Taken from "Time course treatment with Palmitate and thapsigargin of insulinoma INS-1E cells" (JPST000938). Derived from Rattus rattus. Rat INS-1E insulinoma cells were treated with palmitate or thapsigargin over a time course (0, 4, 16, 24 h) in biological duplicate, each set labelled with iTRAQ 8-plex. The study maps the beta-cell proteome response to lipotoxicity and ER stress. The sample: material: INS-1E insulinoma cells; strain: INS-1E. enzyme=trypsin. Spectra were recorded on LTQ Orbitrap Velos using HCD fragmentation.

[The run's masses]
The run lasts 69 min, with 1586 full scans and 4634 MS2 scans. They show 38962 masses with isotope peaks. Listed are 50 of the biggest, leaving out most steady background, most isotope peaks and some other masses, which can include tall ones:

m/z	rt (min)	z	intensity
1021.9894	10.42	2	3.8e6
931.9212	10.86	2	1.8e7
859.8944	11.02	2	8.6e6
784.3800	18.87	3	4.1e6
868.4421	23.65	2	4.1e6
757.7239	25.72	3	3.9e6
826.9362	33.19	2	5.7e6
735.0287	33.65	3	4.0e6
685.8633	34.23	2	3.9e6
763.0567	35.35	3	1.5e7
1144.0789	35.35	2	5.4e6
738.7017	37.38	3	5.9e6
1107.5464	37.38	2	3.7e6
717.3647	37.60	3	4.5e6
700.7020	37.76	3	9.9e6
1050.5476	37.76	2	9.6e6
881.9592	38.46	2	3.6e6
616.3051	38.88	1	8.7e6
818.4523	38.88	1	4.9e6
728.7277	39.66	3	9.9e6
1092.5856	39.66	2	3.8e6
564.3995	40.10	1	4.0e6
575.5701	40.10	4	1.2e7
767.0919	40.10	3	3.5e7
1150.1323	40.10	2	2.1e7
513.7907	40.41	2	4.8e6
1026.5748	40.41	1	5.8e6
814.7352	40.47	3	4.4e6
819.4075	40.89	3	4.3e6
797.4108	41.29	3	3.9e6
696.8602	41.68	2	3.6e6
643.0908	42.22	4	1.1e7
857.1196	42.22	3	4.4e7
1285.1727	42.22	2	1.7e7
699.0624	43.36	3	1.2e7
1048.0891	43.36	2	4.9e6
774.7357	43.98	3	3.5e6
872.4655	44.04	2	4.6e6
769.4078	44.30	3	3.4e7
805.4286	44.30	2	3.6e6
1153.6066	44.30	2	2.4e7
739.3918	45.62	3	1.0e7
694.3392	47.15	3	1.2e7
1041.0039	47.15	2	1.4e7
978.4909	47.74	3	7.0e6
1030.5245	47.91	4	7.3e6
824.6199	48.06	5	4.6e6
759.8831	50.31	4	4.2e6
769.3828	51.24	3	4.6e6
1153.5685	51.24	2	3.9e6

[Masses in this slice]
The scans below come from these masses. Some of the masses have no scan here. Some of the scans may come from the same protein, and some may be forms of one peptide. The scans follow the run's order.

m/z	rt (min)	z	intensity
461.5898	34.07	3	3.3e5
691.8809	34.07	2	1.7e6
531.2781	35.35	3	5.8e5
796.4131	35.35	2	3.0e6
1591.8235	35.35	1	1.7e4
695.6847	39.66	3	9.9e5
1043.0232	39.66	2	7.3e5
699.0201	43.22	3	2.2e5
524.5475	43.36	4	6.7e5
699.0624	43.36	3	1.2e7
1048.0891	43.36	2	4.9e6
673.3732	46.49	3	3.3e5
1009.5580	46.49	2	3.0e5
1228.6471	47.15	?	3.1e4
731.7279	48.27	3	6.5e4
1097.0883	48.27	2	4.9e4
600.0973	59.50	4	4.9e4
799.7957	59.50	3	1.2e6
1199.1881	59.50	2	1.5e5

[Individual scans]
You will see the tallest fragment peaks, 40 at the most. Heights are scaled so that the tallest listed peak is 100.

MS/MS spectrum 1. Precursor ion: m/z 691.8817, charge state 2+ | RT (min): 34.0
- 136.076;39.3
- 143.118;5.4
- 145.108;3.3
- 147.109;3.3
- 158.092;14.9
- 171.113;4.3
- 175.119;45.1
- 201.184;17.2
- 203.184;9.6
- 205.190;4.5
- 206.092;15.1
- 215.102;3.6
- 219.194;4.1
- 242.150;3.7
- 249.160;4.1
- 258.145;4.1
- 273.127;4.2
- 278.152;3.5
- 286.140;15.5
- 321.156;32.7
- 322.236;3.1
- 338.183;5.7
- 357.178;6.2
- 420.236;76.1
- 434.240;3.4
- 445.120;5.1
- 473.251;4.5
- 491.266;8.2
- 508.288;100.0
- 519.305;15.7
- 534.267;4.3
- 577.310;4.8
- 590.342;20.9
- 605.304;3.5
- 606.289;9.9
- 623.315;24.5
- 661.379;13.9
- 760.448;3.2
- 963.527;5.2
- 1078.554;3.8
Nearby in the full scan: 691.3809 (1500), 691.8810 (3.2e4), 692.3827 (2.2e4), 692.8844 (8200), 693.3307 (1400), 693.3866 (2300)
Explained peaks: [(136.076, "imm(Y)"), (143.118, "VA-CO internal"), (158.092, "y1-NH3"), (171.113, "VA internal"), (175.119, "y1"), (215.102, "VN(+0.98) internal"), (242.150, "VAA internal"), (286.140, "AVN(+0.98) internal"), (321.156, "y2-NH3"), (338.183, "y2"), (357.178, "AAVN(+0.98) internal"), (420.236, "b1"), (434.240, "y3-NH3"), (491.266, "y4-NH3"), (508.288, "y4"), (519.305, "b2"), (590.342, "b3"), (606.289, "y5-NH3"), (623.315, "y5"), (661.379, "b4"), (760.448, "b5"), (963.527, "y9")]
Interpretation: (+304.21)-DVAAVN(+0.98)GLYR 99%
From: ER membrane protein complex subunit 10 (Emc10, Q6AYH6, Rattus norvegicus)

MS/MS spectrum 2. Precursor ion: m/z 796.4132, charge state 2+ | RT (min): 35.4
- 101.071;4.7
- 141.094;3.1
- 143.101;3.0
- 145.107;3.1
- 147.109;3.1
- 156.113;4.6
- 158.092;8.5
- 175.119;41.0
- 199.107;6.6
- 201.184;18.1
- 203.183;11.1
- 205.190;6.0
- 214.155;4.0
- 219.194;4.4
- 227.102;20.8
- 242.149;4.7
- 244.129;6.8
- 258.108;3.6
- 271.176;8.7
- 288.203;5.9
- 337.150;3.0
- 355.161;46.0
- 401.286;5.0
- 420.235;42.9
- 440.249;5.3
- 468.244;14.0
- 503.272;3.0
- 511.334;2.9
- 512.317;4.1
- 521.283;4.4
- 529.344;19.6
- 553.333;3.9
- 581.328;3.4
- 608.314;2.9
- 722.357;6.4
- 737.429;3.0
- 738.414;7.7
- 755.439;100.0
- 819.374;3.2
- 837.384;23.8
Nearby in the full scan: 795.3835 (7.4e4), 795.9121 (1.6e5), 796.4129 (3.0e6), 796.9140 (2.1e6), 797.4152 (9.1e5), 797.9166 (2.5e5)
Explained peaks: [(101.071, "imm(Q)"), (158.092, "y1-NH3"), (175.119, "y1"), (199.107, "PE-CO internal"), (214.155, "QL-CO internal"), (227.102, "PE internal"), (242.149, "QL internal"), (258.108, "EQ internal"), (271.176, "y2-NH3"), (288.203, "y2"), (337.150, "PEQ-H2O internal"), (355.161, "PEQ internal"), (401.286, "y3"), (420.235, "b1"), (468.244, "PEQL internal"), (503.272, "b2-H2O"), (511.334, "y4-H2O"), (512.317, "y4-NH3"), (521.283, "b2"), (529.344, "y4"), (581.328, "PEQLL internal"), (608.314, "b3"), (722.357, "b4"), (737.429, "y6-H2O"), (738.414, "y6-NH3"), (755.439, "y6"), (819.374, "b5-H2O"), (837.384, "b5")]
Interpretation: (+304.21)-DTSNDPEQLLR 99%
From: ubiquitinyl hydrolase 1 (Otulin, B0BMY6, Rattus norvegicus)

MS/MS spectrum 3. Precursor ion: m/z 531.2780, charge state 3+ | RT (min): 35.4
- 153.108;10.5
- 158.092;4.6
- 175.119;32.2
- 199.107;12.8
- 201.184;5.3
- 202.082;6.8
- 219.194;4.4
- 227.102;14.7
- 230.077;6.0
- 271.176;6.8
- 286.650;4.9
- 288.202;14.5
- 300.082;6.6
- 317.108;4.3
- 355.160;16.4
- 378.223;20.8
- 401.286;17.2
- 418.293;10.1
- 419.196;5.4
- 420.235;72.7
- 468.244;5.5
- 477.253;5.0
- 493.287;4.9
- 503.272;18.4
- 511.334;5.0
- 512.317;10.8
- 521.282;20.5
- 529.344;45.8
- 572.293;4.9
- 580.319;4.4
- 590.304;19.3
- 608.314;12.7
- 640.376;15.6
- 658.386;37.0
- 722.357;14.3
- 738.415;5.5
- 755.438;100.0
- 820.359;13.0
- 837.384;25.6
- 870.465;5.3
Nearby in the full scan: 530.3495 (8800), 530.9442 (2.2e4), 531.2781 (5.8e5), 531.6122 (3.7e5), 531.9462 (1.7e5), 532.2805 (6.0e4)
The same neutral mass as scan 2, at another charge and at about the same time. Shared peaks include scan 2's b3, b4, b5, y1, y2, y3, y4 and y6.
Explained peaks: [(158.092, "y1-NH3"), (175.119, "y1"), (199.107, "PE-CO internal"), (202.082, "SN internal"), (227.102, "PE internal"), (230.077, "ND internal"), (271.176, "y2-NH3"), (288.202, "y2"), (317.108, "SND internal"), (355.160, "PEQ internal"), (378.223, "y6 2+"), (401.286, "y3"), (420.235, "b1"), (468.244, "PEQL internal"), (493.287, "a2"), (503.272, "b2-H2O"), (511.334, "y4-H2O"), (512.317, "y4-NH3"), (521.282, "b2"), (529.344, "y4"), (580.319, "a3"), (590.304, "b3-H2O"), (608.314, "b3"), (640.376, "y5-H2O"), (658.386, "y5"), (722.357, "b4"), (738.415, "y6-NH3"), (755.438, "y6"), (820.359, "b5-NH3"), (837.384, "b5"), (870.465, "y7")]
Interpretation: (+304.21)-DTSNDPEQLLR 99%
From: ubiquitinyl hydrolase 1 (Otulin, B0BMY6, Rattus norvegicus)

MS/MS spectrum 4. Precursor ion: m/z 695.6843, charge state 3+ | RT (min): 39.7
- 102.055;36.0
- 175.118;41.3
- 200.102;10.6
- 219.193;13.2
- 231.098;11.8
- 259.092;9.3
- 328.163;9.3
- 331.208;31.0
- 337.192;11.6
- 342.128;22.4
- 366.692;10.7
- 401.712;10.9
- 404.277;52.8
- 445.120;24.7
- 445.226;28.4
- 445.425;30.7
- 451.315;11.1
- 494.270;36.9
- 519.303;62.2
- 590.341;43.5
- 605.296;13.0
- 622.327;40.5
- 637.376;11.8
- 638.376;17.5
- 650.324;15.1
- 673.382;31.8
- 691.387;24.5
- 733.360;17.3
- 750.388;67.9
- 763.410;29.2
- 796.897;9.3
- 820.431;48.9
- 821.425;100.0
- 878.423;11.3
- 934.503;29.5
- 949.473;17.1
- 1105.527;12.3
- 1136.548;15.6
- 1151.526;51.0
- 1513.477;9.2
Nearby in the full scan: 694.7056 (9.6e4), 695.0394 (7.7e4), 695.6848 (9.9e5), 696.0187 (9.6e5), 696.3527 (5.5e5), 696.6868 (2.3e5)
Explained peaks: [(102.055, "imm(E)"), (175.118, "y1"), (200.102, "AQ internal"), (231.098, "TE internal"), (259.092, "EE internal"), (328.163, "AQQ internal"), (331.208, "y3"), (404.277, "b1"), (494.270, "y4"), (519.303, "b2"), (590.341, "b3"), (605.296, "y5-NH3"), (622.327, "y5"), (673.382, "b4-H2O"), (691.387, "b4"), (733.360, "y6-NH3"), (750.388, "y6"), (820.431, "b5"), (821.425, "y7"), (934.503, "y8"), (949.473, "b6"), (1136.548, "y10"), (1151.526, "b8")]
Interpretation: (+304.21)-VDATEESDLAQQYGVR 99%
From: Protein disulfide-isomerase (P4hb, P04785, Rattus norvegicus)

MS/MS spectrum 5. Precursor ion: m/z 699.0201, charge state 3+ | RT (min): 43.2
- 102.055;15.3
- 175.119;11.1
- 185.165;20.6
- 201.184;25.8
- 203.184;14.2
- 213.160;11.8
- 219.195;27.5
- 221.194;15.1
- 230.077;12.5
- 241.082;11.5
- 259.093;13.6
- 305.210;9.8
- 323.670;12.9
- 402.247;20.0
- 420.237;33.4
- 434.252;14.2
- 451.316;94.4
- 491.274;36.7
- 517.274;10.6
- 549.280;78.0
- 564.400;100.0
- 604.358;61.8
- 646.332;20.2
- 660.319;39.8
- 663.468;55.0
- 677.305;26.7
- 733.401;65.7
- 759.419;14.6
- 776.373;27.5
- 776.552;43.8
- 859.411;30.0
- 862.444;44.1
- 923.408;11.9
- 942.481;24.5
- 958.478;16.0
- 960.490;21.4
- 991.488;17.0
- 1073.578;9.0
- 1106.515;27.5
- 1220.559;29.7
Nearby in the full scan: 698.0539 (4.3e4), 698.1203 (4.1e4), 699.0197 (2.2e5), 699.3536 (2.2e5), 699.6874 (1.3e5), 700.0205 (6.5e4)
Explained peaks: [(102.055, "imm(E)"), (175.119, "y1"), (305.210, "tag ion"), (402.247, "y3"), (434.252, "b1"), (517.274, "y4"), (549.280, "b2"), (646.332, "b3"), (677.305, "y5"), (759.419, "b4"), (776.373, "y6"), (859.411, "y7-CH4SO"), (923.408, "y7"), (942.481, "b7-H2O"), (958.478, "y8-CH4SO"), (960.490, "b7"), (1073.578, "b8")]
Interpretation: (+304.21)-EDPLGGSLVM(+15.99)VC(+57.02)DINR 99%
From: 2-methoxy-6-polyprenyl-1,4-benzoquinol methylase, mitochondrial (Coq5, Q4G064, Rattus norvegicus)

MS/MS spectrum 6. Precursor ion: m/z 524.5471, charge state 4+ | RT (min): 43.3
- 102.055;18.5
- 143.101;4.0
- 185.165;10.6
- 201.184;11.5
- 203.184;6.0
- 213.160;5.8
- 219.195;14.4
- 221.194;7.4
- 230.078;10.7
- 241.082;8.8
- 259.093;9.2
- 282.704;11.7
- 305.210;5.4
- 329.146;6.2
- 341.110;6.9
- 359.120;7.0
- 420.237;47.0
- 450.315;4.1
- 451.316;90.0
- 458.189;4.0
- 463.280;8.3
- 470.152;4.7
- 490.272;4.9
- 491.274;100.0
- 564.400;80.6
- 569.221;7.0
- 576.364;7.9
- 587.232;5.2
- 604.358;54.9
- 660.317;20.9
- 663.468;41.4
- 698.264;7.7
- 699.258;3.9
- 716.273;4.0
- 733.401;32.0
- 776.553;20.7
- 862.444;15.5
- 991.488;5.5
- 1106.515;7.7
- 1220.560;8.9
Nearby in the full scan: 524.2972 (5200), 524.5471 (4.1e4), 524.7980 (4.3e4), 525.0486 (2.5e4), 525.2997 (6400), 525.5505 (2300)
Explained peaks: [(102.055, "imm(E)"), (185.165, "VL-CO internal"), (213.160, "VL internal"), (230.078, "DN internal"), (241.082, "EE-H2O internal"), (259.093, "EE internal"), (282.704, "y2 2+"), (305.210, "tag ion"), (329.146, "DNV internal"), (341.110, "EDN-H2O internal"), (359.120, "EDN internal"), (420.237, "b1"), (451.316, "y1"), (458.189, "EDNV internal"), (463.280, "a2"), (491.274, "b2"), (564.400, "y2"), (576.364, "a3"), (604.358, "b3"), (663.468, "y3"), (733.401, "b4"), (776.553, "y4"), (862.444, "b5"), (991.488, "b6"), (1106.515, "b7"), (1220.560, "b8")]
Interpretation: (+304.21)-DALEEEDNVLVLK(+304.21) 99%
From: Protein disulfide-isomerase (P4hb, P04785, Rattus norvegicus)

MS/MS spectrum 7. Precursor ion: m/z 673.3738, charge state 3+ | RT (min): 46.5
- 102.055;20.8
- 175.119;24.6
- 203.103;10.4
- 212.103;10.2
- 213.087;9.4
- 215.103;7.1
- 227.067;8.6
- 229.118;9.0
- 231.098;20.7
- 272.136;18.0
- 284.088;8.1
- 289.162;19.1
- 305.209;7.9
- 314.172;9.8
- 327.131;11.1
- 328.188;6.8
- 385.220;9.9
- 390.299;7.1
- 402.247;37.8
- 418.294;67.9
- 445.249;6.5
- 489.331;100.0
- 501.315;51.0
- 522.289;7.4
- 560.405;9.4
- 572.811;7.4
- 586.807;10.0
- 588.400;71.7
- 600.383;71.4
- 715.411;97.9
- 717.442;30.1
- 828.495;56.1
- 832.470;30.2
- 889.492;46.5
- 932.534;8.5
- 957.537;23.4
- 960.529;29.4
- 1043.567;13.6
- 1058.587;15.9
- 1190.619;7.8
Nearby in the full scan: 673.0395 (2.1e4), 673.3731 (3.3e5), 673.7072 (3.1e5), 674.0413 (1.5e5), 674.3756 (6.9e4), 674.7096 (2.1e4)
Explained peaks: [(102.055, "imm(E)"), (175.119, "y1"), (203.103, "TE-CO internal"), (213.087, "TE-H2O internal"), (215.103, "DV internal"), (229.118, "VE internal"), (231.098, "TE internal"), (272.136, "y2-NH3"), (289.162, "y2"), (305.209, "tag ion"), (314.172, "DVV internal"), (328.188, "IDV internal"), (385.220, "y3-NH3"), (390.299, "a1"), (402.247, "y3"), (418.294, "b1"), (489.331, "b2"), (501.315, "y4"), (560.405, "a3"), (588.400, "b3"), (600.383, "y5"), (715.411, "y6"), (717.442, "b4"), (828.495, "y7"), (832.470, "b5"), (889.492, "b6"), (932.534, "a7"), (957.537, "y8"), (960.529, "b7"), (1043.567, "b8-H2O"), (1058.587, "y9"), (1190.619, "b9")]
Interpretation: (+304.21)-LAVEDGATEIDVVINR 99%
From: deoxyribose-phosphate aldolase (Dera, F1M1H0, Rattus norvegicus)

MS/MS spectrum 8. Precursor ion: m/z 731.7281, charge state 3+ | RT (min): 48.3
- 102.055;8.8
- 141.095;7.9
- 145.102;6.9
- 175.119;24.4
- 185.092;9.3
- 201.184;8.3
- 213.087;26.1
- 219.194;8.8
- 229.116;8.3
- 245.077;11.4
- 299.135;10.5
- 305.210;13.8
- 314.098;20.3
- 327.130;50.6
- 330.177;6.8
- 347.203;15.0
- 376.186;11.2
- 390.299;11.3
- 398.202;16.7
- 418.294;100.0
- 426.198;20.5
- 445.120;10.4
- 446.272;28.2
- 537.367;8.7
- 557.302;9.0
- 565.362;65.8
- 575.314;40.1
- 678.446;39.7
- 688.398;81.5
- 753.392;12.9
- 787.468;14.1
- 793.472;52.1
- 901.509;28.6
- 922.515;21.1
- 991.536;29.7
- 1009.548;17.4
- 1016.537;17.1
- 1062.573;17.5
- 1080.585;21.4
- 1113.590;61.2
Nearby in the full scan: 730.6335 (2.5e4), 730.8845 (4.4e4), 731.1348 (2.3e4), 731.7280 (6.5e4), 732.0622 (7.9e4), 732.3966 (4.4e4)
Explained peaks: [(102.055, "imm(E)"), (175.119, "y1"), (185.092, "PD-CO internal"), (213.087, "PD internal"), (229.116, "LD internal"), (245.077, "DE internal"), (305.210, "tag ion"), (327.130, "PDN internal"), (330.177, "y3-NH3"), (347.203, "y3"), (376.186, "FLD internal"), (390.299, "a1"), (418.294, "b1"), (426.198, "PDNV internal"), (446.272, "y4"), (537.367, "a2"), (557.302, "y10 2+"), (565.362, "b2"), (575.314, "y5"), (678.446, "b3"), (688.398, "y6"), (787.468, "y7"), (793.472, "b4"), (901.509, "y8"), (922.515, "b5"), (991.536, "b6-H2O"), (1009.548, "b6"), (1016.537, "y9"), (1062.573, "b7-H2O"), (1080.585, "b7"), (1113.590, "y10")]
Interpretation: (+304.21)-IFLDESAPDNVLEVTAR 99%
From: E3 ubiquitin-protein ligase (Hectd1, D3ZLS5, Rattus norvegicus)

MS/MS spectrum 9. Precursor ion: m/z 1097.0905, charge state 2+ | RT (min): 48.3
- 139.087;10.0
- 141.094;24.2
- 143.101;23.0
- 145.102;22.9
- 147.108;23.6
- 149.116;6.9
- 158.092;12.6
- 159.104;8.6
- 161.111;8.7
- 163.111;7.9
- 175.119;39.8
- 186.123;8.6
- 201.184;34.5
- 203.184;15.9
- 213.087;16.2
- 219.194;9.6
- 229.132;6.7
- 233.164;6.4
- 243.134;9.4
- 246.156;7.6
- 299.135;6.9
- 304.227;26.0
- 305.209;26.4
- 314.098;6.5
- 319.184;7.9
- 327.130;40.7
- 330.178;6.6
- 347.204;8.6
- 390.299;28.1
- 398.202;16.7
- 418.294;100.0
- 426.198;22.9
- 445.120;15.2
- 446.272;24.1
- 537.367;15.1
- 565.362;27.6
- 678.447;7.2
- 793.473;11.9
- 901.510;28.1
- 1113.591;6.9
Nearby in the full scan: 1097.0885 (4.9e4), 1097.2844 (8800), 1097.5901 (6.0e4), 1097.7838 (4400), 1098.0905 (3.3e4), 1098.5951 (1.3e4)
Same neutral mass as scan 8, at another charge and at about the same time. Recurring here: scan 8's b2, b3, b4, y1, y3, y4, y8 and y10.
Explained peaks: [(158.092, "y1-NH3"), (175.119, "y1"), (213.087, "PD internal"), (229.132, "y2-NH3"), (243.134, "LE internal"), (246.156, "y2"), (305.209, "tag ion"), (327.130, "PDN internal"), (330.178, "y3-NH3"), (347.204, "y3"), (390.299, "a1"), (418.294, "b1"), (426.198, "PDNV internal"), (446.272, "y4"), (537.367, "a2"), (565.362, "b2"), (678.447, "b3"), (793.473, "b4"), (901.510, "y8"), (1113.591, "y10")]
Interpretation: (+304.21)-IFLDESAPDNVLEVTAR 99%
From: E3 ubiquitin-protein ligase (Hectd1, D3ZLS5, Rattus norvegicus)

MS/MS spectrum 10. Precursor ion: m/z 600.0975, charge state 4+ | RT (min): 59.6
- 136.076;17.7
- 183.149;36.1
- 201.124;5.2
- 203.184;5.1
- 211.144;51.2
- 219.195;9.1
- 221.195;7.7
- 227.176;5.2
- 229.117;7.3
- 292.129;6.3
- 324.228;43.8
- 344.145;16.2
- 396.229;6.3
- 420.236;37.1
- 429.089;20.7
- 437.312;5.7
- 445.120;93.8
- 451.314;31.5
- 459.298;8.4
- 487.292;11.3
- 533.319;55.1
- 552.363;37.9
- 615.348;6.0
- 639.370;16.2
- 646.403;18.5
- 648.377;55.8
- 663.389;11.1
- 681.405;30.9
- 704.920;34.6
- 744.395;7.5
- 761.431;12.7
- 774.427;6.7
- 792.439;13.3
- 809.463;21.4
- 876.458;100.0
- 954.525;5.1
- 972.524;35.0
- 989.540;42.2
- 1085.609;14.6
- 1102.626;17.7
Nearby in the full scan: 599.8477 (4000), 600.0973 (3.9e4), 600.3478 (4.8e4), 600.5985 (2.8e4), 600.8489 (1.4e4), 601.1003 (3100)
Explained peaks: [(136.076, "imm(Y)"), (183.149, "LP-CO internal"), (201.124, "LD-CO internal"), (211.144, "LP internal"), (227.176, "LL internal"), (229.117, "LD internal"), (292.129, "YQ internal"), (324.228, "ILP internal"), (344.145, "LDD internal"), (396.229, "y4-H2O 2+"), (420.236, "b1"), (437.312, "ILPL internal"), (451.314, "y1"), (487.292, "PLLY internal"), (533.319, "b2"), (552.363, "y2"), (615.348, "PLLYQ internal"), (639.370, "y8-H2O 2+"), (646.403, "b3"), (648.377, "y8 2+"), (663.389, "y3-H2O"), (681.405, "y3"), (704.920, "y9 2+"), (744.395, "PLLYQE internal"), (761.431, "b4"), (792.439, "y4-NH3"), (809.463, "y4"), (876.458, "b5"), (972.524, "y5"), (989.540, "b6"), (1085.609, "y6"), (1102.626, "b7")]
Interpretation: (+304.21)-DLLDDILPLLYQETK(+304.21) 99%
From: Cullin-associated NEDD8-dissociated protein 2 (Cand2, Q9R0L4, Rattus norvegicus)

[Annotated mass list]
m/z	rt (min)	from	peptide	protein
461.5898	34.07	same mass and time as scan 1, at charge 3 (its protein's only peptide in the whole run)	(+304.21)-DVAAVN(+0.98)GLYR	Emc10 (rests on one peptide)
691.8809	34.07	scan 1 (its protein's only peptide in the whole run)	(+304.21)-DVAAVN(+0.98)GLYR	Emc10 (rests on one peptide)
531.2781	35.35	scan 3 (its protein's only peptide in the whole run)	(+304.21)-DTSNDPEQLLR	Otulin (rests on one peptide)
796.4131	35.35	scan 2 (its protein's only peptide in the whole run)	(+304.21)-DTSNDPEQLLR	Otulin (rests on one peptide)
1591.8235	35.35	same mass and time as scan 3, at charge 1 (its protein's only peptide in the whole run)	(+304.21)-DTSNDPEQLLR	Otulin (rests on one peptide)
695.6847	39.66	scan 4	(+304.21)-VDATEESDLAQQYGVR	P4hb
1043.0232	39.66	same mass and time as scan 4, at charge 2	(+304.21)-VDATEESDLAQQYGVR	P4hb
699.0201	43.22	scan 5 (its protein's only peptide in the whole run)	(+304.21)-EDPLGGSLVM(+15.99)VC(+57.02)DINR	Coq5 (rests on one peptide)
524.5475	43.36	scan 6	(+304.21)-DALEEEDNVLVLK(+304.21)	P4hb
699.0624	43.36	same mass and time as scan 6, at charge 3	(+304.21)-DALEEEDNVLVLK(+304.21)	P4hb
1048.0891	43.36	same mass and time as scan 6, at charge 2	(+304.21)-DALEEEDNVLVLK(+304.21)	P4hb
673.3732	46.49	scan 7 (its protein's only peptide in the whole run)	(+304.21)-LAVEDGATEIDVVINR	Dera (rests on one peptide)
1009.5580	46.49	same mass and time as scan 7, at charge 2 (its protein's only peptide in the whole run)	(+304.21)-LAVEDGATEIDVVINR	Dera (rests on one peptide)
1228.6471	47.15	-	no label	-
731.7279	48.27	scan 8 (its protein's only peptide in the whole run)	(+304.21)-IFLDESAPDNVLEVTAR	Hectd1 (rests on one peptide)
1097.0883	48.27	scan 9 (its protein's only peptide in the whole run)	(+304.21)-IFLDESAPDNVLEVTAR	Hectd1 (rests on one peptide)
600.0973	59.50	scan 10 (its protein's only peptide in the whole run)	(+304.21)-DLLDDILPLLYQETK(+304.21)	Cand2 (rests on one peptide)
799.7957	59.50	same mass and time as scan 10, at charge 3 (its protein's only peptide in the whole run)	(+304.21)-DLLDDILPLLYQETK(+304.21)	Cand2 (rests on one peptide)
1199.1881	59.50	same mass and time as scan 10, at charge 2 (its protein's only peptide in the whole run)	(+304.21)-DLLDDILPLLYQETK(+304.21)	Cand2 (rests on one peptide)

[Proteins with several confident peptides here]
- Scans 4 and 6: 2 peptides of Protein disulfide-isomerase (P4hb, P04785, Rattus norvegicus). These scans cover residues 20-32 and 84-99 of its 509 residues.